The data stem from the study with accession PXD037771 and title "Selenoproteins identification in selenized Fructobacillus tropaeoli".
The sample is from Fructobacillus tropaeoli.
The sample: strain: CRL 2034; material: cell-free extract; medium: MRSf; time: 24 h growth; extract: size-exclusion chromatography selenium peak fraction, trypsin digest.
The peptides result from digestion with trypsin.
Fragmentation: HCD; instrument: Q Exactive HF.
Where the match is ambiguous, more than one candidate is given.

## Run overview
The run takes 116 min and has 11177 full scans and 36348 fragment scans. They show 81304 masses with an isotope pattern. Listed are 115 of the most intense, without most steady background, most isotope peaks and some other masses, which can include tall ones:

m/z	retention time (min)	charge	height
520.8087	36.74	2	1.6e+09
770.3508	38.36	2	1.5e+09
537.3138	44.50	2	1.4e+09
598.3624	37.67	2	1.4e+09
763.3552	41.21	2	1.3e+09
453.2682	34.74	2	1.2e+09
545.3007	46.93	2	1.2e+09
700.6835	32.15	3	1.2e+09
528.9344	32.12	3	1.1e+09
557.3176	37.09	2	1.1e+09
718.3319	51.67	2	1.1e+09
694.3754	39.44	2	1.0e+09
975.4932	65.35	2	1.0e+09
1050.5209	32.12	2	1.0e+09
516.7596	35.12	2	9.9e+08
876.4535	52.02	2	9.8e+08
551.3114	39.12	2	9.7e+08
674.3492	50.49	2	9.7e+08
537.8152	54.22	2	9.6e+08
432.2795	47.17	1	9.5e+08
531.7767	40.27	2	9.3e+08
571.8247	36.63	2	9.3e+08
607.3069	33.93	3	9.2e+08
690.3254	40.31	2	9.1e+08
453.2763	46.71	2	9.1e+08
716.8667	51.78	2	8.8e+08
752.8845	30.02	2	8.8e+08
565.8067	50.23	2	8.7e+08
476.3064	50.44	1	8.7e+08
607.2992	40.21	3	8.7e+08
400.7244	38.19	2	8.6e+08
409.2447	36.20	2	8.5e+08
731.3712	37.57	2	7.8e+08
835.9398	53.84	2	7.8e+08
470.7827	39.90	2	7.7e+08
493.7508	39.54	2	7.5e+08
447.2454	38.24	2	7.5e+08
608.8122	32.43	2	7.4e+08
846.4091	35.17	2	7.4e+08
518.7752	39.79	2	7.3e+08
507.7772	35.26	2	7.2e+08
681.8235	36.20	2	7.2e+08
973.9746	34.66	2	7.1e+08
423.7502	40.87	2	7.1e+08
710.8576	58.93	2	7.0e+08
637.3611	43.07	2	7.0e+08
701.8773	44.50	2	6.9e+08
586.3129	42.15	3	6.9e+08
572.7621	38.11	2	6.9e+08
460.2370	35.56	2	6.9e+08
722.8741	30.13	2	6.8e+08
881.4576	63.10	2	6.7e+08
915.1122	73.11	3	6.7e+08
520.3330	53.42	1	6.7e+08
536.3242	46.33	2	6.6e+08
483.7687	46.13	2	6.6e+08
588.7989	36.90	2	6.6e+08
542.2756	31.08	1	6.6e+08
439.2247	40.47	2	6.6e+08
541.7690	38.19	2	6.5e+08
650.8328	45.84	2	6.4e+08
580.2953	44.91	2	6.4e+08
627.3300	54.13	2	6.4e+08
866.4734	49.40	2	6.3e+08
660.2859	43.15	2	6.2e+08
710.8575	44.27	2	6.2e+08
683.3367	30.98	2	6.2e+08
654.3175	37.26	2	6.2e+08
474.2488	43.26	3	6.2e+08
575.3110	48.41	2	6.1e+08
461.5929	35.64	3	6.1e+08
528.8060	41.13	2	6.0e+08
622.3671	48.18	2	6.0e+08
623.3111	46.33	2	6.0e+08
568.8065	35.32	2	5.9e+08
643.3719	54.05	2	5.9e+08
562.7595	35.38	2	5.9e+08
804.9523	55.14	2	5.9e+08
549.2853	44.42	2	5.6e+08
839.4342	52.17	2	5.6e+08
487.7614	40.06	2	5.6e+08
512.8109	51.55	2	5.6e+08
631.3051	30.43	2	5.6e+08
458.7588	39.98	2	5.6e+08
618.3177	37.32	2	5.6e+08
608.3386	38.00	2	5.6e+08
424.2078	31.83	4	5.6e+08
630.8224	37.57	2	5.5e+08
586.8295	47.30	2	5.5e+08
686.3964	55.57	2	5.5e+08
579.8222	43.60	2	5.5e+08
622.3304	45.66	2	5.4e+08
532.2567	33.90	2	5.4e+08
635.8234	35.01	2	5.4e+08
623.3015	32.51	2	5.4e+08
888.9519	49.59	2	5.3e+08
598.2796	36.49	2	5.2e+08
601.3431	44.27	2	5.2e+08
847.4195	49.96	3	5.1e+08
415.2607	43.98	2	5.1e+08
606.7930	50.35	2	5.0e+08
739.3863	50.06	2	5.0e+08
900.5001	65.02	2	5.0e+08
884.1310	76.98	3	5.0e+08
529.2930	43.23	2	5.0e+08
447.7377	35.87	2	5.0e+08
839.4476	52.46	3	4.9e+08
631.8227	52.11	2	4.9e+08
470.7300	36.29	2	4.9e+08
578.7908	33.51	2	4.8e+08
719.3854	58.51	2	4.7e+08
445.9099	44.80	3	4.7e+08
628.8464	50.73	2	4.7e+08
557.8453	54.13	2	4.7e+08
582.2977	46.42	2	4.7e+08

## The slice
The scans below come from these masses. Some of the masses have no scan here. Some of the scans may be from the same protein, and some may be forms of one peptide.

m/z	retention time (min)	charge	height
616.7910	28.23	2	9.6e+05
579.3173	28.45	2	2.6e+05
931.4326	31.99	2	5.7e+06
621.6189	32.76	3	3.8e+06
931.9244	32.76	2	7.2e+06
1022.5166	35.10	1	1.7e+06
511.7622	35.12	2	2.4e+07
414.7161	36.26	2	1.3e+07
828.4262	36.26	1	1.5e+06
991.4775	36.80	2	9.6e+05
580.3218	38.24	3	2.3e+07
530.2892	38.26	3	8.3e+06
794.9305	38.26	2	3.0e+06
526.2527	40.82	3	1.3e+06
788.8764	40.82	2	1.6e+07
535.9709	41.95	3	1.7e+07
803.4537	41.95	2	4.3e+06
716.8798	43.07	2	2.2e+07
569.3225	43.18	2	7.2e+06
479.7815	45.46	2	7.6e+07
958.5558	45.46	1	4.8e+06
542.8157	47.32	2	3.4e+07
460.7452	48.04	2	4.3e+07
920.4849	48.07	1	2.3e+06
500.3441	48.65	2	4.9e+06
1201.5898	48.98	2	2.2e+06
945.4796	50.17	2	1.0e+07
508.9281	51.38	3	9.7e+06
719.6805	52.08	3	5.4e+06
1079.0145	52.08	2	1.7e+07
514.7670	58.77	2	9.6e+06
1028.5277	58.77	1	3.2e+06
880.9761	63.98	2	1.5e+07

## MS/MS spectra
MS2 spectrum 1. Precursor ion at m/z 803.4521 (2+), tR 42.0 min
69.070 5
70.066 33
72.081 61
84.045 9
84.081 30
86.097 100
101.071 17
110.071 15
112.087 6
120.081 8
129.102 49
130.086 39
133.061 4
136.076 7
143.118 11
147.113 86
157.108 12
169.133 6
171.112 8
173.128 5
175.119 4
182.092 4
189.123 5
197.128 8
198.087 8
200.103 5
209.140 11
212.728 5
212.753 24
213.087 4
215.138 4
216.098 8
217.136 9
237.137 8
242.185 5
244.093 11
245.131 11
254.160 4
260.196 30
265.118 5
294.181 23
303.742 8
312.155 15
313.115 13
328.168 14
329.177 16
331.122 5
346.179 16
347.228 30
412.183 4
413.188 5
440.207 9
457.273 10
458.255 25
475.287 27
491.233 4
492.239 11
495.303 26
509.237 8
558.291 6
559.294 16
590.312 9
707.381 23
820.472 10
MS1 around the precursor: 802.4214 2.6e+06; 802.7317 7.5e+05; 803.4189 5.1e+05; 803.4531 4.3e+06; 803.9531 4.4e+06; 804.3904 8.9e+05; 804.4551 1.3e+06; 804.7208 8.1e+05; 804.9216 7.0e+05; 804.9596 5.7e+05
Assignment: RPLQPDLPVDQSIK (high)
Interpreted peaks:
69.070 5 ?
70.066 33 Imm-P
72.081 61 Imm-V
84.045 9 Imm-Q-NH3
84.081 30 Imm-K-NH3
86.097 100 Imm-L/I
101.071 17 Imm-Q
110.071 15 ?
112.087 6 Imm-R-NH3
120.081 8 ?
129.102 49 y1-H2O
130.086 39 y1-NH3
133.061 4 ?
136.076 7 ?
143.118 11 ?
147.113 86 y1
157.108 12 ?
169.133 6 int. PV-CO
171.112 8 ?
173.128 5 ?
175.119 4 ?
182.092 4 ?
189.123 5 ?
197.128 8 int. PV
198.087 8 int. QS-H2O
200.103 5 ?
209.140 11 ?
212.728 5 ?
212.753 24 ?
213.087 4 int. PD
215.138 4 ?
216.098 8 int. QS
217.136 9 ?
237.137 8 b2-NH3
242.185 5 y2-H2O
244.093 11 int. DQ
245.131 11 ?
254.160 4 b2
260.196 30 y2
265.118 5 ?
294.181 23 ?
303.742 8 ?
312.155 15 int. PVD
313.115 13 int. DQS-H2O
328.168 14 ?
329.177 16 ?
331.122 5 int. DQS
346.179 16 ?
347.228 30 y3
412.183 4 ?
413.188 5 ?
440.207 9 ?
457.273 10 y4-H2O
458.255 25 y4-NH3
475.287 27 y4
491.233 4 ?
492.239 11 ?
495.303 26 b4
509.237 8 ?
558.291 6 ?
559.294 16 ?
590.312 9 y5
707.381 23 b6
820.472 10 b7

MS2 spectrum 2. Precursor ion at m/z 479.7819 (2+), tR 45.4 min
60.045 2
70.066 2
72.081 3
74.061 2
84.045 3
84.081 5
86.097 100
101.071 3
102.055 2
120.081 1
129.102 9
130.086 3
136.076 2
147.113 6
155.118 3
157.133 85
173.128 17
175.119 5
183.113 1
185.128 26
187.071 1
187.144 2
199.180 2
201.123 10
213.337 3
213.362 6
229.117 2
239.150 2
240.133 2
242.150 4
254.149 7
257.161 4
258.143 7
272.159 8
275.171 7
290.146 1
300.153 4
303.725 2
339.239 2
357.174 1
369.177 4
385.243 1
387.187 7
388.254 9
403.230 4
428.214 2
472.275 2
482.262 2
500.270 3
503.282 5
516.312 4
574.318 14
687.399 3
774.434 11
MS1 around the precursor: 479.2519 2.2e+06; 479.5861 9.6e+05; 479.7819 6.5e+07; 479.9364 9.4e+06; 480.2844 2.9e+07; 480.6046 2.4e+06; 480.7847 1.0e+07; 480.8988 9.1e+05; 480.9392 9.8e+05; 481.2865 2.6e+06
Assignment: ALSLADLQK (high)
Interpreted peaks:
60.045 2 Imm-S
70.066 2 ?
72.081 3 ?
74.061 2 ?
84.045 3 Imm-Q-NH3
84.081 5 Imm-K-NH3
86.097 100 Imm-L/I
101.071 3 Imm-Q
102.055 2 ?
120.081 1 ?
129.102 9 y1-H2O
130.086 3 y1-NH3
136.076 2 ?
147.113 6 y1
155.118 3 ?
157.133 85 a2
173.128 17 int. LS-CO
175.119 5 ?
183.113 1 int. LS-H2O
185.128 26 b2
187.071 1 int. AD
187.144 2 ?
199.180 2 ?
201.123 10 int. LS
213.337 3 ?
213.362 6 ?
229.117 2 int. DL
239.150 2 ?
240.133 2 ?
242.150 4 int. LQ
254.149 7 b3-H2O
257.161 4 y2-H2O
258.143 7 y2-NH3
272.159 8 b3
275.171 7 y2
290.146 1 ?
300.153 4 int. LAD
303.725 2 ?
339.239 2 ?
357.174 1 int. DLQ
369.177 4 ?
385.243 1 b4
387.187 7 int. SLAD
388.254 9 y3
403.230 4 ?
428.214 2 int. ADLQ
472.275 2 ?
482.262 2 ?
500.270 3 ?
503.282 5 y4
516.312 4 ?
574.318 14 y5
687.399 3 y6
774.434 11 y7

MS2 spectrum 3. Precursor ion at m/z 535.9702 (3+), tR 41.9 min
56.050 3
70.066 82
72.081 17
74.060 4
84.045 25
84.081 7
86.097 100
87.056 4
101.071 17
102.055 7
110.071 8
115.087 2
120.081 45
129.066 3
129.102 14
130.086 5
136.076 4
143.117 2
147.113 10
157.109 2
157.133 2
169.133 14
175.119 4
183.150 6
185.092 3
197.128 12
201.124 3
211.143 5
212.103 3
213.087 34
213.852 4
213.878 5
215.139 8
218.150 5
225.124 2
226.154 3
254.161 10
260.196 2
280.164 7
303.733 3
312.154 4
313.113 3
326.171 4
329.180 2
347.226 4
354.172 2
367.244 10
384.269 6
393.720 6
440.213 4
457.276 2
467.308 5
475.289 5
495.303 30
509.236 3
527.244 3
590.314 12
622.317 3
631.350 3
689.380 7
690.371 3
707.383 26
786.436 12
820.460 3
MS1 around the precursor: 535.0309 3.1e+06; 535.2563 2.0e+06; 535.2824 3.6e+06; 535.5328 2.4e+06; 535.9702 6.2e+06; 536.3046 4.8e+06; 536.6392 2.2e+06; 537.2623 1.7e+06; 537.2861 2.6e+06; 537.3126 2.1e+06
The same neutral mass as scan 1, in a different charge state and at about the same time. Shared peaks include scan 1's b4, b6, b7, y1, y2, y3, y4 and y5.
Assignment: RPLQPDLPVDQSIK (high)
Interpreted peaks:
56.050 3 ?
70.066 82 Imm-P
72.081 17 Imm-V
74.060 4 y1++
84.045 25 Imm-Q-NH3
84.081 7 Imm-K-NH3
86.097 100 Imm-L/I
87.056 4 ?
101.071 17 Imm-Q
102.055 7 ?
110.071 8 ?
115.087 2 ?
120.081 45 ?
129.066 3 ?
129.102 14 y1-H2O
130.086 5 y1-NH3
136.076 4 ?
143.117 2 ?
147.113 10 y1
157.109 2 ?
157.133 2 ?
169.133 14 int. PV-CO
175.119 4 b3-H2O++
183.150 6 int. PL-CO
185.092 3 int. PD-CO
197.128 12 int. PV
201.124 3 int. SI
211.143 5 int. PL
212.103 3 ?
213.087 34 int. PD
213.852 4 ?
213.878 5 ?
215.139 8 ?
218.150 5 ?
225.124 2 ?
226.154 3 ?
254.161 10 b2
260.196 2 y2
280.164 7 ?
303.733 3 ?
312.154 4 int. PVD
313.113 3 ?
326.171 4 int. PDL
329.180 2 int. QSI
347.226 4 y3
354.172 2 ?
367.244 10 b3
384.269 6 ?
393.720 6 y7++
440.213 4 int. PVDQ
457.276 2 y4-H2O
467.308 5 a4
475.289 5 y4
495.303 30 b4
509.236 3 ?
527.244 3 int. PVDQS
590.314 12 y5
622.317 3 ?
631.350 3 ?
689.380 7 y6
690.371 3 ?
707.383 26 b6
786.436 12 y7
820.460 3 b7

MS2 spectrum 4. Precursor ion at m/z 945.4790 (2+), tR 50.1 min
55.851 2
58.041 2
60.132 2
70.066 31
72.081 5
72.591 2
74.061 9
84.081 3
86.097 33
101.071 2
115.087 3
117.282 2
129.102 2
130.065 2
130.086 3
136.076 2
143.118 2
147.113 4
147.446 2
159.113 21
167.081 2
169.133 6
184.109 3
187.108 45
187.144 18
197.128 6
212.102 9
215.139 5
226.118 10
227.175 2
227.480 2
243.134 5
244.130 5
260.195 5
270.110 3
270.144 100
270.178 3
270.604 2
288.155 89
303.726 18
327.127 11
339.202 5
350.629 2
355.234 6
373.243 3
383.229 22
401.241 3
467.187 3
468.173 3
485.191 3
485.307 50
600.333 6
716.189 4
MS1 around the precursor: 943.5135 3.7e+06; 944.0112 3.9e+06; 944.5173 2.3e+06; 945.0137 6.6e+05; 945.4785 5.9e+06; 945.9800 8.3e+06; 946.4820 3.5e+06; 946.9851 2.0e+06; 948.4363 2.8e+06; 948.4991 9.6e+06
Assignment: SVTIPNDGTYEIDPQIK (fairly high)
Interpreted peaks:
55.851 2 ?
58.041 2 ?
60.132 2 ?
70.066 31 Imm-P
72.081 5 Imm-V
72.591 2 ?
74.061 9 Imm-T
84.081 3 Imm-K-NH3
86.097 33 Imm-L/I
101.071 2 Imm-Q
115.087 3 ?
117.282 2 ?
129.102 2 y1-H2O
130.065 2 ?
130.086 3 y1-NH3
136.076 2 Imm-Y
143.118 2 ?
147.113 4 y1
147.446 2 ?
159.113 21 a2
167.081 2 ?
169.133 6 ?
184.109 3 int. PN-CO
187.108 45 b2
187.144 18 int. TI-CO
197.128 6 int. TI-H2O
212.102 9 int. PN
215.139 5 int. TI
226.118 10 int. PQ
227.175 2 ?
227.480 2 ?
243.134 5 int. EI
244.130 5 ?
260.195 5 y2
270.110 3 ?
270.144 100 b3-H2O
270.178 3 ?
270.604 2 ?
288.155 89 b3
303.726 18 ?
327.127 11 int. PND
339.202 5 int. PQI
350.629 2 ?
355.234 6 ?
373.243 3 a4
383.229 22 b4-H2O
401.241 3 b4
467.187 3 ?
468.173 3 ?
485.191 3 ?
485.307 50 y4
600.333 6 y5
716.189 4 ?

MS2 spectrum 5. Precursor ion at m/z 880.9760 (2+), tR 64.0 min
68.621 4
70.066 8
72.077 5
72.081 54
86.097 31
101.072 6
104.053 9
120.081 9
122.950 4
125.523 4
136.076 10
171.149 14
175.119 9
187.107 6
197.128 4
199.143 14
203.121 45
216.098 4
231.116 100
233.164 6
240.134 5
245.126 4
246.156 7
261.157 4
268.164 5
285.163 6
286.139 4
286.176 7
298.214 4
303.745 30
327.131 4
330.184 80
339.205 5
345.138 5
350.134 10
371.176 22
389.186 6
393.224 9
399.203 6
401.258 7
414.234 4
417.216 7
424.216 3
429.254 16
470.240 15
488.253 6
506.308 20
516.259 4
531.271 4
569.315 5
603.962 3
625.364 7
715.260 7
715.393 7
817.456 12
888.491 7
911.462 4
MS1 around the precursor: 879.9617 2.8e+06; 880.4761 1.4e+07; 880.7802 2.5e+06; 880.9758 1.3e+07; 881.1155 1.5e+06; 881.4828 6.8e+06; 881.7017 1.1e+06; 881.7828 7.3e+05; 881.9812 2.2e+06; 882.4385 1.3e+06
Assignment: MVVVSAGEVAPVDIFAR at M+1 (high)
Interpreted peaks:
68.621 4 ?
70.066 8 Imm-P
72.077 5 ?
72.081 54 Imm-V
86.097 31 Imm-L/I
101.072 6 ?
104.053 9 Imm-M
120.081 9 Imm-F
122.950 4 ?
125.523 4 ?
136.076 10 ?
171.149 14 int. VV-CO
175.119 9 y1
187.107 6 int. VS
197.128 4 int. PV
199.143 14 int. VV
203.121 45 a2
216.098 4 int. SAG
231.116 100 b2
233.164 6 int. IF-CO
240.134 5 ?
245.126 4 ?
246.156 7 y2
261.157 4 int. IF
268.164 5 int. VAP
285.163 6 ?
286.139 4 int. GEV
286.176 7 int. VVS
298.214 4 int. VVV
303.745 30 ?
327.131 4 ?
330.184 80 b3
339.205 5 ?
345.138 5 int. SAGE
350.134 10 ?
371.176 22 ?
389.186 6 ?
393.224 9 y3
399.203 6 ?
401.258 7 a4
414.234 4 ?
417.216 7 ?
424.216 3 ?
429.254 16 b4
470.240 15 ?
488.253 6 ?
506.308 20 y4
516.259 4 ?
531.271 4 ?
569.315 5 b6-H2O
603.962 3 ?
625.364 7 ?
715.260 7 ?
715.393 7 ?
817.456 12 y7
888.491 7 y8
911.462 4 ?

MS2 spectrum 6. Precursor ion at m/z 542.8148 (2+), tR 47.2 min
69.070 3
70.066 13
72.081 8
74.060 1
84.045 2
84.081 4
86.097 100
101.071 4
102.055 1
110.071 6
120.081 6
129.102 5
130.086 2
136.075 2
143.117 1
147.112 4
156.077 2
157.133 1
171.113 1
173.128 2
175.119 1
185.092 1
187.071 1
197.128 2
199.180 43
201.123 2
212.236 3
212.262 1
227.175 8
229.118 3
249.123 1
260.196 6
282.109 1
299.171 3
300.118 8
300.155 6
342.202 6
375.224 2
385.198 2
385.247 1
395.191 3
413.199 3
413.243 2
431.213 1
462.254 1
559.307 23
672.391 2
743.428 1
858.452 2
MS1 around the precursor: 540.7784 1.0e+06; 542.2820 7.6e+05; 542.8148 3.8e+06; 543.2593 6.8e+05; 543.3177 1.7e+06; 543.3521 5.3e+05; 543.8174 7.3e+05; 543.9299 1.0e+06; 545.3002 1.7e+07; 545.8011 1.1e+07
Assignment: IIDAIPSDLK (high)
Interpreted peaks:
69.070 3 ?
70.066 13 Imm-P
72.081 8 ?
74.060 1 ?
84.045 2 ?
84.081 4 Imm-K-NH3
86.097 100 Imm-L/I
101.071 4 ?
102.055 1 ?
110.071 6 ?
120.081 6 ?
129.102 5 y1-H2O
130.086 2 y1-NH3
136.075 2 ?
143.117 1 ?
147.112 4 y1
156.077 2 ?
157.133 1 ?
171.113 1 ?
173.128 2 ?
175.119 1 ?
185.092 1 int. PS
187.071 1 int. DA
197.128 2 ?
199.180 43 a2
201.123 2 int. ID-CO
212.236 3 ?
212.262 1 ?
227.175 8 b2
229.118 3 int. ID
249.123 1 ?
260.196 6 y2
282.109 1 int. PSD-H2O
299.171 3 ?
300.118 8 int. PSD
300.155 6 int. IDA
342.202 6 b3
375.224 2 y3
385.198 2 ?
385.247 1 a4
395.191 3 ?
413.199 3 int. IPSD
413.243 2 b4
431.213 1 ?
462.254 1 y4
559.307 23 y5
672.391 2 y6
743.428 1 y7
858.452 2 y8

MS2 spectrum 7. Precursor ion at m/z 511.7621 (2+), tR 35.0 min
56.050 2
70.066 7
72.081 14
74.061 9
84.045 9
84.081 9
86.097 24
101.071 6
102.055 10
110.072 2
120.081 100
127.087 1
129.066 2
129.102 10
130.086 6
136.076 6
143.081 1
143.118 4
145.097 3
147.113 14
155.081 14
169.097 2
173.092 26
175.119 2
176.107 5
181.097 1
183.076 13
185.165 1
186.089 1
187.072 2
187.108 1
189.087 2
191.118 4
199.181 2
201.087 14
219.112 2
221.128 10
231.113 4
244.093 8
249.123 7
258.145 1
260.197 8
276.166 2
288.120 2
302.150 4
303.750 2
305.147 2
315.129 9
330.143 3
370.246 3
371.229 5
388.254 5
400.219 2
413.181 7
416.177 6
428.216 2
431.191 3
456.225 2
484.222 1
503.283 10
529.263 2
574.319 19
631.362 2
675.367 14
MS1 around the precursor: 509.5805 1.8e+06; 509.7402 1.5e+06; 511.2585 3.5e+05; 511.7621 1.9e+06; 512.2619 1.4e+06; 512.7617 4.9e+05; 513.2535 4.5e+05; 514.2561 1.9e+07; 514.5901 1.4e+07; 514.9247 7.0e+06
Assignment: EAFTADQIK (high)
Interpreted peaks:
56.050 2 ?
70.066 7 ?
72.081 14 ?
74.061 9 Imm-T
84.045 9 Imm-E-H2O
84.081 9 Imm-K-NH3
86.097 24 Imm-L/I
101.071 6 Imm-Q
102.055 10 a1
110.072 2 ?
120.081 100 Imm-F
127.087 1 ?
129.066 2 ?
129.102 10 y1-H2O
130.086 6 y1-NH3
136.076 6 ?
143.081 1 ?
143.118 4 ?
145.097 3 ?
147.113 14 y1
155.081 14 ?
169.097 2 ?
173.092 26 a2
175.119 2 ?
176.107 5 ?
181.097 1 ?
183.076 13 b2-H2O
185.165 1 ?
186.089 1 ?
187.072 2 int. AD
187.108 1 ?
189.087 2 ?
191.118 4 int. AF-CO
199.181 2 ?
201.087 14 b2
219.112 2 int. AF
221.128 10 int. FT-CO
231.113 4 int. FT-H2O
244.093 8 int. DQ
249.123 7 int. FT
258.145 1 ?
260.197 8 y2
276.166 2 ?
288.120 2 int. TAD
302.150 4 ?
303.750 2 ?
305.147 2 ?
315.129 9 int. ADQ
330.143 3 b3-H2O
370.246 3 y3-H2O
371.229 5 y3-NH3
388.254 5 y3
400.219 2 ?
413.181 7 ?
416.177 6 int. TADQ
428.216 2 int. ADQI
431.191 3 b4-H2O
456.225 2 ?
484.222 1 ?
503.283 10 y4
529.263 2 ?
574.319 19 y5
631.362 2 ?
675.367 14 y6

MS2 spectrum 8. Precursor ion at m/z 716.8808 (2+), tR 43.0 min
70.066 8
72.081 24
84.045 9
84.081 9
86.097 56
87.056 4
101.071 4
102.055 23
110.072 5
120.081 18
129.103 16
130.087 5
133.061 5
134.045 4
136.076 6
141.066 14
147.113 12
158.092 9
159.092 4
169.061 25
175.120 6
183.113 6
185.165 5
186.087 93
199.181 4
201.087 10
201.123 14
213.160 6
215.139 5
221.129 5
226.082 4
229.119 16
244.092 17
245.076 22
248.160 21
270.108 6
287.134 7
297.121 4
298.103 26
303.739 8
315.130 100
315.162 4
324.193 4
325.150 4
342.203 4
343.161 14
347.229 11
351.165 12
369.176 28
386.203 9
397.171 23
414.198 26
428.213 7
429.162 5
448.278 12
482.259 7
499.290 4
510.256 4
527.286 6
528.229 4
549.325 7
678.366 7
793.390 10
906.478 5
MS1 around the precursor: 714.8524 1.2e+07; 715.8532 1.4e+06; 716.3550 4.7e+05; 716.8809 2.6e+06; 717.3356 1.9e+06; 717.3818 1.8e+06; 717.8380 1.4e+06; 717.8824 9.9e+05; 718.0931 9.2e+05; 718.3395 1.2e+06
Assignment: ANEVLLDETTVTK (high)
Interpreted peaks:
70.066 8 ?
72.081 24 Imm-V
84.045 9 Imm-E-H2O
84.081 9 Imm-K-NH3
86.097 56 Imm-L/I
87.056 4 Imm-N
101.071 4 ?
102.055 23 Imm-E
110.072 5 ?
120.081 18 ?
129.103 16 y1-H2O
130.087 5 y1-NH3
133.061 5 ?
134.045 4 ?
136.076 6 ?
141.066 14 ?
147.113 12 y1
158.092 9 a2
159.092 4 ?
169.061 25 b2-NH3
175.120 6 ?
183.113 6 int. TV-H2O
185.165 5 int. VL-CO
186.087 93 b2
199.181 4 ?
201.087 10 ?
201.123 14 int. TV
213.160 6 int. VL
215.139 5 ?
221.129 5 ?
226.082 4 int. NE-H2O
229.119 16 int. EV
244.092 17 int. NE
245.076 22 int. DE
248.160 21 y2
270.108 6 ?
287.134 7 a3
297.121 4 b3-H2O
298.103 26 b3-NH3
303.739 8 ?
315.130 100 b3
315.162 4 ?
324.193 4 int. EVL-H2O
325.150 4 int. NEV-H2O
342.203 4 int. EVL
343.161 14 int. NEV
347.229 11 y3
351.165 12 ?
369.176 28 ?
386.203 9 a4
397.171 23 b4-NH3
414.198 26 b4
428.213 7 ?
429.162 5 ?
448.278 12 y4
482.259 7 ?
499.290 4 a5
510.256 4 b5-NH3
527.286 6 b5
528.229 4 ?
549.325 7 y5
678.366 7 y6
793.390 10 y7
906.478 5 y8

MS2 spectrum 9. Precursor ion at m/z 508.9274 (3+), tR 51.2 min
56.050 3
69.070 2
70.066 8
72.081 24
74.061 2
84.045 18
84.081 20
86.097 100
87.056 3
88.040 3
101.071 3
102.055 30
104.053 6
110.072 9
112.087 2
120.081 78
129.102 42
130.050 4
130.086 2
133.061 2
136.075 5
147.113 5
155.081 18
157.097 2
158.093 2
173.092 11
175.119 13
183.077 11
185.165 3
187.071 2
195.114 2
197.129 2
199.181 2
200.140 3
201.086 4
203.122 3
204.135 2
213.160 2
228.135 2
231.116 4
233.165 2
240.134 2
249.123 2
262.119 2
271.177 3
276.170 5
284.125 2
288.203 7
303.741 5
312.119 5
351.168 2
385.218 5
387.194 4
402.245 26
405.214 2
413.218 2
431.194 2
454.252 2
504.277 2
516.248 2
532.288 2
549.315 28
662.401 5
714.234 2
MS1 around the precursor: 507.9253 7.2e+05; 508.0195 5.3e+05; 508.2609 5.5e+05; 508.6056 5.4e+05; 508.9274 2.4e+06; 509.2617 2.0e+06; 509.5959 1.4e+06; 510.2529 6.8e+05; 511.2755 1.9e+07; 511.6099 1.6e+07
Assignment: EAEFKEELFNLR (high)
Interpreted peaks:
56.050 3 ?
69.070 2 ?
70.066 8 ?
72.081 24 ?
74.061 2 ?
84.045 18 Imm-E-H2O
84.081 20 Imm-K-NH3
86.097 100 Imm-L/I
87.056 3 Imm-N
88.040 3 ?
101.071 3 ?
102.055 30 a1
104.053 6 ?
110.072 9 ?
112.087 2 Imm-R-NH3
120.081 78 Imm-F
129.102 42 ?
130.050 4 ?
130.086 2 ?
133.061 2 ?
136.075 5 ?
147.113 5 ?
155.081 18 ?
157.097 2 ?
158.093 2 y1-NH3
173.092 11 a2
175.119 13 y1
183.077 11 b2-H2O
185.165 3 ?
187.071 2 ?
195.114 2 ?
197.129 2 ?
199.181 2 ?
200.140 3 int. NL-CO
201.086 4 b2
203.122 3 ?
204.135 2 ?
213.160 2 ?
228.135 2 int. NL
231.116 4 ?
233.165 2 ?
240.134 2 ?
249.123 2 ?
262.119 2 int. FN
271.177 3 y2-NH3
276.170 5 int. FK
284.125 2 ?
288.203 7 y2
303.741 5 ?
312.119 5 b3-H2O
351.168 2 ?
385.218 5 y3-NH3
387.194 4 ?
402.245 26 y3
405.214 2 int. EFK
413.218 2 ?
431.194 2 ?
454.252 2 ?
504.277 2 ?
516.248 2 ?
532.288 2 y4-NH3
549.315 28 y4
662.401 5 y5
714.234 2 ?

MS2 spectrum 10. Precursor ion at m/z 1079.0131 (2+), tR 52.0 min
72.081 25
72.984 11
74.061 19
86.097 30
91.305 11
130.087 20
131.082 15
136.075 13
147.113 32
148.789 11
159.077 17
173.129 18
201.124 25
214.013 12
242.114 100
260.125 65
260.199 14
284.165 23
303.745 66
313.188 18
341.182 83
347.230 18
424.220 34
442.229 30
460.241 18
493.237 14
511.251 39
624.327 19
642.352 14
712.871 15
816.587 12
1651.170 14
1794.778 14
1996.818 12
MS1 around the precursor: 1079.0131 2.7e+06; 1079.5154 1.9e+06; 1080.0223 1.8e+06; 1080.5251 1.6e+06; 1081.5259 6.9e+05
Assignment: SATVTSLTNWTSEDTTDSIK (fairly high)
Interpreted peaks:
72.081 25 Imm-V
72.984 11 ?
74.061 19 Imm-T
86.097 30 Imm-L/I
91.305 11 ?
130.087 20 y1-NH3
131.082 15 a2
136.075 13 ?
147.113 32 y1
148.789 11 ?
159.077 17 b2
173.129 18 int. TV-CO
201.124 25 int. TV
214.013 12 ?
242.114 100 b3-H2O
260.125 65 b3
260.199 14 y2
284.165 23 ?
303.745 66 ?
313.188 18 ?
341.182 83 b4-H2O
347.230 18 y3
424.220 34 ?
442.229 30 b5-H2O
460.241 18 b5
493.237 14 ?
511.251 39 ?
624.327 19 ?
642.352 14 b7-H2O
712.871 15 ?
816.587 12 ?
1651.170 14 ?
1794.778 14 ?
1996.818 12 ?

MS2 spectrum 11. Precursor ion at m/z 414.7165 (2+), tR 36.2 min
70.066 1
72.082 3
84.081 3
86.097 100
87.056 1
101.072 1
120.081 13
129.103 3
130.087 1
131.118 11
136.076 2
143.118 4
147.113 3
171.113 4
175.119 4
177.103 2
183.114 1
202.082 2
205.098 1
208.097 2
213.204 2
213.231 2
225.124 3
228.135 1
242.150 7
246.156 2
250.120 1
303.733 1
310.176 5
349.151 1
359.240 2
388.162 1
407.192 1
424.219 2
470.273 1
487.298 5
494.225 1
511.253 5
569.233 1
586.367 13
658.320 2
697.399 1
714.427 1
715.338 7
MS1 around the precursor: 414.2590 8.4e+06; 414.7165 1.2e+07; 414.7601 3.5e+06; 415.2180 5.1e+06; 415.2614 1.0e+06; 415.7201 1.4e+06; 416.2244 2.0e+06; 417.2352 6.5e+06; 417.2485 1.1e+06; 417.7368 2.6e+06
Assignment: LGFSNYK (high)
Interpreted peaks:
70.066 1 ?
72.082 3 ?
84.081 3 Imm-K-NH3
86.097 100 Imm-L/I
87.056 1 Imm-N
101.072 1 ?
120.081 13 Imm-F
129.103 3 y1-H2O
130.087 1 y1-NH3
131.118 11 ?
136.076 2 Imm-Y
143.118 4 a2
147.113 3 y1
171.113 4 b2
175.119 4 ?
177.103 2 int. GF-CO
183.114 1 ?
202.082 2 int. SN
205.098 1 int. GF
208.097 2 ?
213.204 2 ?
213.231 2 ?
225.124 3 ?
228.135 1 ?
242.150 7 ?
246.156 2 ?
250.120 1 ?
303.733 1 ?
310.176 5 y2
349.151 1 int. FSN
359.240 2 ?
388.162 1 ?
407.192 1 y3-NH3
424.219 2 y3
470.273 1 ?
487.298 5 ?
494.225 1 y4-NH3
511.253 5 y4
569.233 1 ?
586.367 13 ?
658.320 2 y5
697.399 1 ?
714.427 1 ?
715.338 7 y6
Looks chimeric with: LQVQLAR [z=2] - 175.119 [y1]; 242.150 [b2]; 246.156 [y2]; 359.240 [y3]; 487.298 [y4]; 586.367 [y5]; 714.427 [y6]

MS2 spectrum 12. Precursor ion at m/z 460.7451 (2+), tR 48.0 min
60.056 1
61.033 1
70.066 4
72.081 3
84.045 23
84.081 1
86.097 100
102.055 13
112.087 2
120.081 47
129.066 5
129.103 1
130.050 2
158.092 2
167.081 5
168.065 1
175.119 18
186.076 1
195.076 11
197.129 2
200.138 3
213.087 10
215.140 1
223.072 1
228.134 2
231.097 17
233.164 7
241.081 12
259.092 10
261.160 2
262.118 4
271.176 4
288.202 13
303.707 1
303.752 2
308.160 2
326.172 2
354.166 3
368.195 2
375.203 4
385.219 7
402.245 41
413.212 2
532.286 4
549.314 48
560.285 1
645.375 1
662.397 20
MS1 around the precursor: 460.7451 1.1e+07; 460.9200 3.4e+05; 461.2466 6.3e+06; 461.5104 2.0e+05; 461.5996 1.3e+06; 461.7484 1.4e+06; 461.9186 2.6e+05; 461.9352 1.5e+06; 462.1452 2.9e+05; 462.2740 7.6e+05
Compared with scan 9, the neutral mass is about 604.28 Da lighter. Recurring here: that scan's y1, y2, y3, y4 and y5.
Assignment: EELFNLR (high)
Interpreted peaks:
60.056 1 ?
61.033 1 ?
70.066 4 ?
72.081 3 ?
84.045 23 Imm-E-H2O
84.081 1 ?
86.097 100 Imm-L/I
102.055 13 a1
112.087 2 Imm-R-NH3
120.081 47 Imm-F
129.066 5 ?
129.103 1 ?
130.050 2 ?
158.092 2 y1-NH3
167.081 5 ?
168.065 1 ?
175.119 18 y1
186.076 1 ?
195.076 11 ?
197.129 2 ?
200.138 3 int. NL-CO
213.087 10 ?
215.140 1 ?
223.072 1 ?
228.134 2 int. NL
231.097 17 a2
233.164 7 int. LF-CO
241.081 12 b2-H2O
259.092 10 b2
261.160 2 int. LF
262.118 4 int. FN
271.176 4 y2-NH3
288.202 13 y2
303.707 1 ?
303.752 2 ?
308.160 2 ?
326.172 2 ?
354.166 3 b3-H2O
368.195 2 ?
375.203 4 int. LFN
385.219 7 y3-NH3
402.245 41 y3
413.212 2 ?
532.286 4 y4-NH3
549.314 48 y4
560.285 1 ?
645.375 1 y5-NH3
662.397 20 y5

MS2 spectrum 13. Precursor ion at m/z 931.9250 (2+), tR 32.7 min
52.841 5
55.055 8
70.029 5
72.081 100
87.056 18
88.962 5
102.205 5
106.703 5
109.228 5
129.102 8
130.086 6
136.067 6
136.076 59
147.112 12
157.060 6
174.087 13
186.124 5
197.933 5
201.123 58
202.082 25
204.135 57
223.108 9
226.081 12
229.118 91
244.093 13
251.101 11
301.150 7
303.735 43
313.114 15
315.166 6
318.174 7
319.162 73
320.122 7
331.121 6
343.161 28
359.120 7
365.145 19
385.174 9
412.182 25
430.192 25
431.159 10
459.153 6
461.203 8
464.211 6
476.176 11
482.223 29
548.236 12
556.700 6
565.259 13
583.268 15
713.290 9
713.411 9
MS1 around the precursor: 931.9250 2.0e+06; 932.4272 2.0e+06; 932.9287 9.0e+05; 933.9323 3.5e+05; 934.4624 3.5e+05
Assignment: VENSYSATNVNTTYN[Deamidated]GK (high)
Interpreted peaks:
52.841 5 ?
55.055 8 ?
70.029 5 ?
72.081 100 Imm-V
87.056 18 Imm-N
88.962 5 ?
102.205 5 ?
106.703 5 ?
109.228 5 ?
129.102 8 y1-H2O
130.086 6 y1-NH3
136.067 6 ?
136.076 59 Imm-Y
147.112 12 y1
157.060 6 ?
174.087 13 int. NS-CO
186.124 5 y2-H2O
197.933 5 ?
201.123 58 a2
202.082 25 int. NS
204.135 57 y2
223.108 9 int. SY-CO
226.081 12 int. EN-H2O
229.118 91 b2
244.093 13 int. EN
251.101 11 int. SY
301.150 7 y3-H2O
303.735 43 ?
313.114 15 ?
315.166 6 a3
318.174 7 ?
319.162 73 y3
320.122 7 ?
331.121 6 ?
343.161 28 b3
359.120 7 ?
365.145 19 int. NSY
385.174 9 ?
412.182 25 b4-H2O
430.192 25 b4
431.159 10 ?
459.153 6 ?
461.203 8 ?
464.211 6 y4-H2O
476.176 11 ?
482.223 29 y4
548.236 12 ?
556.700 6 ?
565.259 13 y5-H2O
583.268 15 y5
713.290 9 ?
713.411 9 ?

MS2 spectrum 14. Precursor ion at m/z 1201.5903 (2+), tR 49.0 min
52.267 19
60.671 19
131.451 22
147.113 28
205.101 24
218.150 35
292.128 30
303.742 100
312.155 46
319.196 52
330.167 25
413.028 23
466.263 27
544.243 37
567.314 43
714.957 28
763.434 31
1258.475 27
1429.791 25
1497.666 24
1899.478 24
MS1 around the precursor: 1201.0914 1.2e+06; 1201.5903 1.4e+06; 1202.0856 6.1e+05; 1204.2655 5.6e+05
Assignment: EVTMTYQVQNGQSATPVTFTAK at M+1 (fairly high)
Interpreted peaks:
52.267 19 ?
60.671 19 ?
131.451 22 ?
147.113 28 y1
205.101 24 ?
218.150 35 y2
292.128 30 int. YQ
303.742 100 ?
312.155 46 b3-H2O
319.196 52 y3
330.167 25 b3
413.028 23 ?
466.263 27 y4
544.243 37 b5-H2O
567.314 43 y5
714.957 28 ?
763.434 31 y7
1258.475 27 ?
1429.791 25 ?
1497.666 24 ?
1899.478 24 ?

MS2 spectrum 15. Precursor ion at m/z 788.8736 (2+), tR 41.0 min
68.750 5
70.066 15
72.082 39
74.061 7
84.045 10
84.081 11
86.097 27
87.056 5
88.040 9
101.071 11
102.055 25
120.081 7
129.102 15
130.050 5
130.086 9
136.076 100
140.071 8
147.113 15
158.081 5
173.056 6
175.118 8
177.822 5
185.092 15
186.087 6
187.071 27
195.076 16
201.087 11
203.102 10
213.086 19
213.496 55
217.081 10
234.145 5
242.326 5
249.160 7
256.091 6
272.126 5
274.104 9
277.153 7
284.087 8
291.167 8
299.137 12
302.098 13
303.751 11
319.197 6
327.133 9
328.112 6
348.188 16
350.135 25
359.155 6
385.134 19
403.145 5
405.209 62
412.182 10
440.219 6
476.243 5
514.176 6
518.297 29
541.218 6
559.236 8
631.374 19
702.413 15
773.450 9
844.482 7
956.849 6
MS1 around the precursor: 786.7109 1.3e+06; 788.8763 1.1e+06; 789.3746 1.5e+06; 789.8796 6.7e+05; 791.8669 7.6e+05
Assignment: ETDGESNAAALLGGGSK (high)
Interpreted peaks:
68.750 5 ?
70.066 15 ?
72.082 39 ?
74.061 7 Imm-T
84.045 10 Imm-E-H2O
84.081 11 Imm-K-NH3
86.097 27 Imm-L/I
87.056 5 Imm-N
88.040 9 Imm-D
101.071 11 ?
102.055 25 a1
120.081 7 ?
129.102 15 y1-H2O
130.050 5 ?
130.086 9 y1-NH3
136.076 100 ?
140.071 8 ?
147.113 15 y1
158.081 5 ?
173.056 6 ?
175.118 8 ?
177.822 5 ?
185.092 15 ?
186.087 6 ?
187.071 27 ?
195.076 16 ?
201.087 11 ?
203.102 10 a2
213.086 19 b2-H2O
213.496 55 ?
217.081 10 ?
234.145 5 y2
242.326 5 ?
249.160 7 ?
256.091 6 int. TDG-H2O
272.126 5 ?
274.104 9 int. TDG
277.153 7 ?
284.087 8 int. DGE-H2O
291.167 8 y3
299.137 12 ?
302.098 13 int. DGE
303.751 11 ?
319.197 6 ?
327.133 9 ?
328.112 6 b3-H2O
348.188 16 y4
350.135 25 ?
359.155 6 ?
385.134 19 b4-H2O
403.145 5 b4
405.209 62 y5
412.182 10 ?
440.219 6 ?
476.243 5 ?
514.176 6 b5-H2O
518.297 29 y6
541.218 6 ?
559.236 8 ?
631.374 19 y7
702.413 15 y8
773.450 9 y9
844.482 7 y10
956.849 6 ?

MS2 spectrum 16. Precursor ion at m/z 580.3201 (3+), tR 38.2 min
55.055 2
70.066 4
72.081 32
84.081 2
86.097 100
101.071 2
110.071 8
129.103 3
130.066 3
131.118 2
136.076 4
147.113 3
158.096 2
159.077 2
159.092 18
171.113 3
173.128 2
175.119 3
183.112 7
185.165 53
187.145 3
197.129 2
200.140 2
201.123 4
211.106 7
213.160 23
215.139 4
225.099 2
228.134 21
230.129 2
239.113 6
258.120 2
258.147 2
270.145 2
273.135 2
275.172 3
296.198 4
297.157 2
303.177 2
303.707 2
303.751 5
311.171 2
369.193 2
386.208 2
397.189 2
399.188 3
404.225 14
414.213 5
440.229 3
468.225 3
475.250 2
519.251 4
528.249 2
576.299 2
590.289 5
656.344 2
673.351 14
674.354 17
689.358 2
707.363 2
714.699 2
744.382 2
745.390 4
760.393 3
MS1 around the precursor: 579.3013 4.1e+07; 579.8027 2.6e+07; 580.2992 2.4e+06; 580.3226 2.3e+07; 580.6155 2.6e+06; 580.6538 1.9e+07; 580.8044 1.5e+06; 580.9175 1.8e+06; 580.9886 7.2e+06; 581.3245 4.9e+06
Assignment: LVITVTHSQAVADAGTR (high)
Interpreted peaks:
55.055 2 ?
70.066 4 ?
72.081 32 Imm-V
84.081 2 ?
86.097 100 Imm-L/I
101.071 2 Imm-Q
110.071 8 Imm-H
129.103 3 ?
130.066 3 ?
131.118 2 ?
136.076 4 ?
147.113 3 ?
158.096 2 ?
159.077 2 int. GT
159.092 18 ?
171.113 3 int. AV
173.128 2 int. TV-CO
175.119 3 y1
183.112 7 int. TV-H2O
185.165 53 a2
187.145 3 int. IT-CO
197.129 2 int. IT-H2O
200.140 2 ?
201.123 4 int. TV
211.106 7 ?
213.160 23 b2
215.139 4 int. IT
225.099 2 int. HS
228.134 21 ?
230.129 2 ?
239.113 6 int. TH
258.120 2 ?
258.147 2 ?
270.145 2 ?
273.135 2 ?
275.172 3 ?
296.198 4 ?
297.157 2 ?
303.177 2 ?
303.707 2 ?
303.751 5 ?
311.171 2 ?
369.193 2 ?
386.208 2 ?
397.189 2 ?
399.188 3 ?
404.225 14 y4
414.213 5 ?
440.229 3 ?
468.225 3 ?
475.250 2 ?
519.251 4 y5
528.249 2 ?
576.299 2 ?
590.289 5 y6
656.344 2 ?
673.351 14 ?
674.354 17 ?
689.358 2 y7
707.363 2 y14++
714.699 2 ?
744.382 2 ?
745.390 4 ?
760.393 3 y8

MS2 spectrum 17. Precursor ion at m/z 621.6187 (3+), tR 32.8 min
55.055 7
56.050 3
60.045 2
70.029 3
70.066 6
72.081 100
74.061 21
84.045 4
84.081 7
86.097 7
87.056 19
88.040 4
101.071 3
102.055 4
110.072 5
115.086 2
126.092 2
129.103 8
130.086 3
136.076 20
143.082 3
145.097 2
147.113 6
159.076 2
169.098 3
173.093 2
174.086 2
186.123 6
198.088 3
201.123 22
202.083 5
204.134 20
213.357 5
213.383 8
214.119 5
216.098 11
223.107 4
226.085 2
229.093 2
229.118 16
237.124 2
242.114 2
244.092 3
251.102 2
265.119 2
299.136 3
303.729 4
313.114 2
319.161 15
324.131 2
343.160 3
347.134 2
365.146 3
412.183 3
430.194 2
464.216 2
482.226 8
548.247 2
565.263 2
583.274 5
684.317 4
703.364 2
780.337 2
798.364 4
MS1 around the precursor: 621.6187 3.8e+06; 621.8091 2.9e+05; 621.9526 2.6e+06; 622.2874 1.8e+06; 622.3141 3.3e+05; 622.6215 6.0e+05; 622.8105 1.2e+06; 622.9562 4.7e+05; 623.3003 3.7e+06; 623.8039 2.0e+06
Same neutral mass as scan 13, at another charge and at about the same time. Shared peaks include scan 13's b2, b3, b4, y1, y2, y3, y4 and y5.
Assignment: VENSYSATNVNTTYN[Deamidated]GK (high)
Interpreted peaks:
55.055 7 ?
56.050 3 ?
60.045 2 Imm-S
70.029 3 ?
70.066 6 ?
72.081 100 Imm-V
74.061 21 y1++
84.045 4 Imm-E-H2O
84.081 7 Imm-K-NH3
86.097 7 ?
87.056 19 Imm-N
88.040 4 ?
101.071 3 ?
102.055 4 Imm-E
110.072 5 ?
115.086 2 ?
126.092 2 ?
129.103 8 y1-H2O
130.086 3 y1-NH3
136.076 20 Imm-Y
143.082 3 ?
145.097 2 int. AT-CO
147.113 6 y1
159.076 2 int. SA
169.098 3 ?
173.093 2 int. AT
174.086 2 int. NS-CO
186.123 6 y2-H2O
198.088 3 int. TN-H2O
201.123 22 a2
202.083 5 int. NS
204.134 20 y2
213.357 5 ?
213.383 8 ?
214.119 5 int. NV
216.098 11 int. TN
223.107 4 int. SY-CO
226.085 2 int. EN-H2O
229.093 2 ?
229.118 16 b2
237.124 2 int. TY-CO
242.114 2 ?
244.092 3 int. EN
251.102 2 int. SY
265.119 2 int. TY
299.136 3 ?
303.729 4 ?
313.114 2 ?
319.161 15 y3
324.131 2 ?
343.160 3 b3
347.134 2 int. NSY-H2O
365.146 3 int. NSY
412.183 3 b4-H2O
430.194 2 b4
464.216 2 y4-H2O
482.226 8 y4
548.247 2 y10-NH3++
565.263 2 y5-H2O
583.274 5 y5
684.317 4 y6
703.364 2 ?
780.337 2 ?
798.364 4 y7

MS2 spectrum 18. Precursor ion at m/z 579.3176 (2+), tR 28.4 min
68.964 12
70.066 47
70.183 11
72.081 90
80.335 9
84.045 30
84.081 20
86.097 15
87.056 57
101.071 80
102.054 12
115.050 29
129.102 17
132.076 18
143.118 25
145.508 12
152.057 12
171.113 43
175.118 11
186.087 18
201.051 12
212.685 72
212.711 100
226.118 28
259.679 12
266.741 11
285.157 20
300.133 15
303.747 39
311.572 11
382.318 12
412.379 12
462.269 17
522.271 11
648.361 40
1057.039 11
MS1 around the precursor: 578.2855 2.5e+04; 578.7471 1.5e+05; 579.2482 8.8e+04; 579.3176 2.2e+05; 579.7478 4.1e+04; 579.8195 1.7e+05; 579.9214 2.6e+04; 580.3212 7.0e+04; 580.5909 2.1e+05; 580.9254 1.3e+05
Assignment: VANPQSVTVSR (high)
Interpreted peaks:
68.964 12 ?
70.066 47 Imm-P
70.183 11 ?
72.081 90 Imm-V
80.335 9 ?
84.045 30 Imm-Q-NH3
84.081 20 ?
86.097 15 ?
87.056 57 Imm-N
101.071 80 Imm-Q
102.054 12 ?
115.050 29 ?
129.102 17 ?
132.076 18 ?
143.118 25 a2
145.508 12 ?
152.057 12 ?
171.113 43 b2
175.118 11 y1
186.087 18 ?
201.051 12 ?
212.685 72 ?
212.711 100 ?
226.118 28 ?
259.679 12 ?
266.741 11 ?
285.157 20 b3
300.133 15 ?
303.747 39 ?
311.572 11 ?
382.318 12 ?
412.379 12 ?
462.269 17 y4
522.271 11 ?
648.361 40 y6
1057.039 11 ?

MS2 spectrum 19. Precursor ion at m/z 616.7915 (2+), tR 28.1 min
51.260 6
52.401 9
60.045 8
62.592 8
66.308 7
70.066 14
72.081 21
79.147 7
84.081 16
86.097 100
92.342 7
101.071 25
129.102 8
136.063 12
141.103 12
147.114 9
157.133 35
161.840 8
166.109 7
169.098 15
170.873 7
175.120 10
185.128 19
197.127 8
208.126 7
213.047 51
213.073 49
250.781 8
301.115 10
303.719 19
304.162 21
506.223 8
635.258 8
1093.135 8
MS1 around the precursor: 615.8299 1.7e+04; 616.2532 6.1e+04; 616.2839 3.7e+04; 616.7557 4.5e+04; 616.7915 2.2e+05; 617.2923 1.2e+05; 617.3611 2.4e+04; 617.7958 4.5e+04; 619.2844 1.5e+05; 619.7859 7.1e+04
Assignment: LADGQIESDER (high)
Interpreted peaks:
51.260 6 ?
52.401 9 ?
60.045 8 Imm-S
62.592 8 ?
66.308 7 ?
70.066 14 ?
72.081 21 ?
79.147 7 ?
84.081 16 ?
86.097 100 Imm-L/I
92.342 7 ?
101.071 25 Imm-Q
129.102 8 ?
136.063 12 ?
141.103 12 ?
147.114 9 ?
157.133 35 a2
161.840 8 ?
166.109 7 ?
169.098 15 ?
170.873 7 ?
175.120 10 y1
185.128 19 b2
197.127 8 ?
208.126 7 ?
213.047 51 ?
213.073 49 ?
250.781 8 ?
301.115 10 int. DGQ
303.719 19 ?
304.162 21 y2
506.223 8 y4
635.258 8 y5
1093.135 8 ?

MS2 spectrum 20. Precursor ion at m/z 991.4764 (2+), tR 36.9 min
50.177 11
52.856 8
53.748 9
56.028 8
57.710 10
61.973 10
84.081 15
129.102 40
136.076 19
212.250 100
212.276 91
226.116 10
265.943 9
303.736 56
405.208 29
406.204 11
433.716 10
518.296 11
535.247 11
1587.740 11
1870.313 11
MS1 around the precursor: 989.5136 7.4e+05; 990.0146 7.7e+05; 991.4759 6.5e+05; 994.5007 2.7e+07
Assignment: YNKETDGESNAAALLGGGSK (low)
Interpreted peaks:
50.177 11 ?
52.856 8 ?
53.748 9 ?
56.028 8 ?
57.710 10 ?
61.973 10 ?
84.081 15 Imm-K-NH3
129.102 40 y1-H2O
136.076 19 Imm-Y
212.250 100 ?
212.276 91 ?
226.116 10 ?
265.943 9 ?
303.736 56 ?
405.208 29 y5
406.204 11 b3
433.716 10 ?
518.296 11 y6
535.247 11 b4
1587.740 11 ?
1870.313 11 ?

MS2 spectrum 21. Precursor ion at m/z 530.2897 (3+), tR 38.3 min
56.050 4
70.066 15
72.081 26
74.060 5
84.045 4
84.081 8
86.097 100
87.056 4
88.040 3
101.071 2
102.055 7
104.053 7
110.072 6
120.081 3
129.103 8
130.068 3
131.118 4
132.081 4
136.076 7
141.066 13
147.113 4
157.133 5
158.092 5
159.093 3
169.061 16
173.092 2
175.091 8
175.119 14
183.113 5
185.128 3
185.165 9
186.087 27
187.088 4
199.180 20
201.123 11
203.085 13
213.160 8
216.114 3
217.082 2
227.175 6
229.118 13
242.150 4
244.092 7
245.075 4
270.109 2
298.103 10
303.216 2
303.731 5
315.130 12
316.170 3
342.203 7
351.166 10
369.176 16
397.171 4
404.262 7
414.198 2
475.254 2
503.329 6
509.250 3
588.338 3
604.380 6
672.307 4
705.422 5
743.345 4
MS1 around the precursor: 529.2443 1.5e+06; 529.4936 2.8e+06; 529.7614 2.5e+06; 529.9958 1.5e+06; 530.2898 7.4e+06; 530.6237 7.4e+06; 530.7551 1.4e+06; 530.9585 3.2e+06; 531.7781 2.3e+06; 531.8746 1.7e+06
Against scan 8, the neutral mass is about 156.10 Da heavier. Recurring here: scan 8's b2, b3 and b4. Shifted by that mass: that scan's y1 to 303.216 (y2 here), y2 to 404.262 (y3 here), y3 to 503.329 (y4 here), y4 to 604.380 (y5 here), y5 to 705.422 (y6 here).
Assignment: ANEVLLDETTVTKR (high)
Interpreted peaks:
56.050 4 ?
70.066 15 ?
72.081 26 Imm-V
74.060 5 Imm-T
84.045 4 Imm-E-H2O
84.081 8 Imm-K-NH3
86.097 100 Imm-L/I
87.056 4 Imm-N
88.040 3 Imm-D
101.071 2 ?
102.055 7 Imm-E
104.053 7 ?
110.072 6 ?
120.081 3 ?
129.103 8 ?
130.068 3 ?
131.118 4 ?
132.081 4 ?
136.076 7 ?
141.066 13 ?
147.113 4 ?
157.133 5 ?
158.092 5 a2
159.093 3 ?
169.061 16 b2-NH3
173.092 2 ?
175.091 8 ?
175.119 14 y1
183.113 5 int. TV-H2O
185.128 3 ?
185.165 9 int. VL-CO
186.087 27 b2
187.088 4 ?
199.180 20 int. LL-CO
201.123 11 int. TV
203.085 13 ?
213.160 8 int. VL
216.114 3 ?
217.082 2 int. DE-CO
227.175 6 int. LL
229.118 13 int. EV
242.150 4 ?
244.092 7 int. NE
245.075 4 int. DE
270.109 2 ?
298.103 10 b3-NH3
303.216 2 y2
303.731 5 ?
315.130 12 b3
316.170 3 ?
342.203 7 int. EVL
351.166 10 ?
369.176 16 ?
397.171 4 b4-NH3
404.262 7 y3
414.198 2 b4
475.254 2 y8++
503.329 6 y4
509.250 3 ?
588.338 3 y10++
604.380 6 y5
672.307 4 ?
705.422 5 y6
743.345 4 ?

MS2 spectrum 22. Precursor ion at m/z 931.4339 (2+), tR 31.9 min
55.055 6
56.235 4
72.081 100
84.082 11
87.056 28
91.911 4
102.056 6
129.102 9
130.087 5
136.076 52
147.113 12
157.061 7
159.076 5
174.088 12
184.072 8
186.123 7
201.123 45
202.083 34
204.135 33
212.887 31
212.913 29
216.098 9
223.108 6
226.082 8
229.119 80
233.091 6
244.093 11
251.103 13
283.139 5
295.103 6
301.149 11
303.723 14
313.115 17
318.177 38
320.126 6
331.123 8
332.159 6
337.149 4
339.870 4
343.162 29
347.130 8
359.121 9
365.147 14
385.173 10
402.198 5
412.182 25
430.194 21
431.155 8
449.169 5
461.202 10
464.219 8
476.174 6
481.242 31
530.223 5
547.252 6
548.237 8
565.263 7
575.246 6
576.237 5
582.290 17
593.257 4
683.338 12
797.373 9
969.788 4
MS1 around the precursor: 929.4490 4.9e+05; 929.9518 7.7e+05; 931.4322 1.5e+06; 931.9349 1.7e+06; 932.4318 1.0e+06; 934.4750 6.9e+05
Against scan 17, the neutral mass is about 0.98 Da lighter. The peaks in common include scan 17's b2, b3, b4, y1 and y2. Shifted by that mass: that scan's y3 to 318.177, y4 to 481.242, y5 to 582.290, y6 to 683.338, y7 to 797.373.
Assignment: VENSYSATNVNTTYNGK (high)
Interpreted peaks:
55.055 6 ?
56.235 4 ?
72.081 100 Imm-V
84.082 11 Imm-K-NH3
87.056 28 Imm-N
91.911 4 ?
102.056 6 Imm-E
129.102 9 y1-H2O
130.087 5 y1-NH3
136.076 52 Imm-Y
147.113 12 y1
157.061 7 ?
159.076 5 int. SA
174.088 12 int. NS-CO
184.072 8 int. NS-H2O
186.123 7 y2-H2O
201.123 45 a2
202.083 34 int. NS
204.135 33 y2
212.887 31 ?
212.913 29 ?
216.098 9 int. TN
223.108 6 int. SY-CO
226.082 8 int. EN-H2O
229.119 80 b2
233.091 6 int. SY-H2O
244.093 11 int. EN
251.103 13 int. SY
283.139 5 ?
295.103 6 ?
301.149 11 y3-NH3
303.723 14 ?
313.115 17 int. ENS-H2O
318.177 38 y3
320.126 6 ?
331.123 8 int. ENS
332.159 6 ?
337.149 4 ?
339.870 4 ?
343.162 29 b3
347.130 8 ?
359.121 9 ?
365.147 14 int. NSY
385.173 10 ?
402.198 5 a4
412.182 25 b4-H2O
430.194 21 b4
431.155 8 ?
449.169 5 ?
461.202 10 ?
464.219 8 y4-NH3
476.174 6 ?
481.242 31 y4
530.223 5 ?
547.252 6 ?
548.237 8 ?
565.263 7 y5-NH3
575.246 6 b5-H2O
576.237 5 ?
582.290 17 y5
593.257 4 b5
683.338 12 y6
797.373 9 y7
969.788 4 ?

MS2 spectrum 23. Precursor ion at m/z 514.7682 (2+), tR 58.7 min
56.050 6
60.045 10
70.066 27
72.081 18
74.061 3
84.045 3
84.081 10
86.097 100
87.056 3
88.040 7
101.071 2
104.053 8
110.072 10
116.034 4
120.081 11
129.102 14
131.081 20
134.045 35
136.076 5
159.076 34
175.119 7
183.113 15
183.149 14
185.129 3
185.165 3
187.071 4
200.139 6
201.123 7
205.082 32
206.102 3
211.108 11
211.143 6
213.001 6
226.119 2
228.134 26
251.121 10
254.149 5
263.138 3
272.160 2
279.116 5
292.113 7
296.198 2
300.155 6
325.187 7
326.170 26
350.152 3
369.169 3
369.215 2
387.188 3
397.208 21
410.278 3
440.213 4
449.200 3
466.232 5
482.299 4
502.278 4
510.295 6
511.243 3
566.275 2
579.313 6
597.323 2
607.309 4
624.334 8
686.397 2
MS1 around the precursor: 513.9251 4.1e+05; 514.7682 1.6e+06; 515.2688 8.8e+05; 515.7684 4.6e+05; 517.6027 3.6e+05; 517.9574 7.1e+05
Assignment: LNPIDALSAD (high)
Interpreted peaks:
56.050 6 ?
60.045 10 Imm-S
70.066 27 Imm-P
72.081 18 ?
74.061 3 ?
84.045 3 ?
84.081 10 ?
86.097 100 Imm-L/I
87.056 3 Imm-N
88.040 7 Imm-D
101.071 2 ?
104.053 8 ?
110.072 10 ?
116.034 4 y1-H2O
120.081 11 ?
129.102 14 ?
131.081 20 int. SA-CO
134.045 35 y1
136.076 5 ?
159.076 34 int. SA
175.119 7 ?
183.113 15 int. LS-H2O
183.149 14 int. PI-CO
185.129 3 int. AL
185.165 3 ?
187.071 4 y2-H2O
200.139 6 a2
201.123 7 int. LS
205.082 32 y2
206.102 3 ?
211.108 11 b2-NH3
211.143 6 int. PI
213.001 6 ?
226.119 2 ?
228.134 26 b2
251.121 10 ?
254.149 5 int. ALS-H2O
263.138 3 ?
272.160 2 int. ALS
279.116 5 ?
292.113 7 y3
296.198 2 ?
300.155 6 int. IDA
325.187 7 b3
326.170 26 int. PID
350.152 3 ?
369.169 3 ?
369.215 2 ?
387.188 3 y4-H2O
397.208 21 int. PIDA
410.278 3 ?
440.213 4 int. NPID
449.200 3 ?
466.232 5 ?
482.299 4 ?
502.278 4 ?
510.295 6 int. PIDAL
511.243 3 ?
566.275 2 ?
579.313 6 ?
597.323 2 int. PIDALS
607.309 4 b6-NH3
624.334 8 b6
686.397 2 ?

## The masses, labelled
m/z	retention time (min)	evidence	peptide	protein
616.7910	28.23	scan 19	LADGQIESDER	Peptide ABC transporter ATPase (A0A3F3GZX4)
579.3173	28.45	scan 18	VANPQSVTVSR	Peptide ABC transporter ATPase (A0A3F3GZX4)
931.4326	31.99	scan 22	VENSYSATNVNTTYNGK	Peptide ABC transporter ATPase (A0A3F3GZX4)
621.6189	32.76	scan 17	VENSYSATNVNTTYN[Deamidated]GK	Peptide ABC transporter ATPase (A0A3F3GZX4)
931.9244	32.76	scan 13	VENSYSATNVNTTYN[Deamidated]GK	Peptide ABC transporter ATPase (A0A3F3GZX4)
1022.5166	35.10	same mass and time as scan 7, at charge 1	EAFTADQIK	Peptide ABC transporter ATPase (A0A3F3GZX4)
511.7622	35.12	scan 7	EAFTADQIK	Peptide ABC transporter ATPase (A0A3F3GZX4)
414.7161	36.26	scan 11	LGFSNYK	Peptide ABC transporter ATPase (A0A3F3GZX4)
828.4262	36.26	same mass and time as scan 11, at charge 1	LGFSNYK	Peptide ABC transporter ATPase (A0A3F3GZX4)
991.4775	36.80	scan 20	YNKETDGESNAAALLGGGSK (uncertain)	Peptide ABC transporter ATPase (A0A3F3GZX4), if the peptide is right
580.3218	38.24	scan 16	LVITVTHSQAVADAGTR	Peptide ABC transporter ATPase (A0A3F3GZX4)
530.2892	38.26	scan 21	ANEVLLDETTVTKR	Peptide ABC transporter ATPase (A0A3F3GZX4)
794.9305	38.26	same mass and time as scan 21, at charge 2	ANEVLLDETTVTKR	Peptide ABC transporter ATPase (A0A3F3GZX4)
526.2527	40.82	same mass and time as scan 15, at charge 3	ETDGESNAAALLGGGSK	Peptide ABC transporter ATPase (A0A3F3GZX4)
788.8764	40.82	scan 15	ETDGESNAAALLGGGSK	Peptide ABC transporter ATPase (A0A3F3GZX4)
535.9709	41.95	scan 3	RPLQPDLPVDQSIK	Cysteine desulfurase (A0ABM9MN26)
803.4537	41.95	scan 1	RPLQPDLPVDQSIK	Cysteine desulfurase (A0ABM9MN26)
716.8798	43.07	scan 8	ANEVLLDETTVTK	Peptide ABC transporter ATPase (A0A3F3GZX4)
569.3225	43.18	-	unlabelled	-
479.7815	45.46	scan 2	ALSLADLQK	rpmC
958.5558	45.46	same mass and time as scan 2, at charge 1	ALSLADLQK	rpmC
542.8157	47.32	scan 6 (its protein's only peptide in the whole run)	IIDAIPSDLK	Nucleobase:cation symporter 2 ( NCS2) family (NCS2) (A0A3F3HEY8) (rests on one peptide)
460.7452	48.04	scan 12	EELFNLR	rpmC
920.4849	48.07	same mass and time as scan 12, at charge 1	EELFNLR	rpmC
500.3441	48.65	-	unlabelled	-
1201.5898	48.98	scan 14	EVTMTYQVQNGQSATPVTFTAK at M+1	Peptide ABC transporter ATPase (A0A3F3GZX4)
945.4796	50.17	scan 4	SVTIPNDGTYEIDPQIK	Cysteine desulfurase (A0ABM9MN26)
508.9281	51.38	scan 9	EAEFKEELFNLR	rpmC
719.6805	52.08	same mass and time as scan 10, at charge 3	SATVTSLTNWTSEDTTDSIK	a variant or close relative of Peptide ABC transporter ATPase (A0A3F3GZX4)
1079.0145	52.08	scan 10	SATVTSLTNWTSEDTTDSIK	a variant or close relative of Peptide ABC transporter ATPase (A0A3F3GZX4)
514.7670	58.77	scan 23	LNPIDALSAD	Peptide ABC transporter ATPase (A0A3F3GZX4)
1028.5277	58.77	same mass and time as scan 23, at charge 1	LNPIDALSAD	Peptide ABC transporter ATPase (A0A3F3GZX4)
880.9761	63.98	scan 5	MVVVSAGEVAPVDIFAR at M+1	Cysteine desulfurase (A0ABM9MN26)

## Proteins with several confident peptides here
- Scans 1, 3, 4 and 5: 3 peptides of Cysteine desulfurase (R53137_KAKDMLNK_00202, A0ABM9MN26). These scans cover residues 6-22, 43-56 and 70-86 of its 113 residues.
- Scans 2, 9 and 12: 3 peptides of Large ribosomal subunit protein uL29 (rpmC, A0A3F3H1R6). These scans cover residues 9-17 and 19-30 of its 68 residues.
- Scans 7, 8, 10, 11, 13, 14, 15, 16, 17, 18, 19, 21, 22 and 23: 12 peptides of Peptide ABC transporter ATPase (FTRO_0050440, A0A3F3GZX4) or of its close relatives. Scan 20 may belong here too.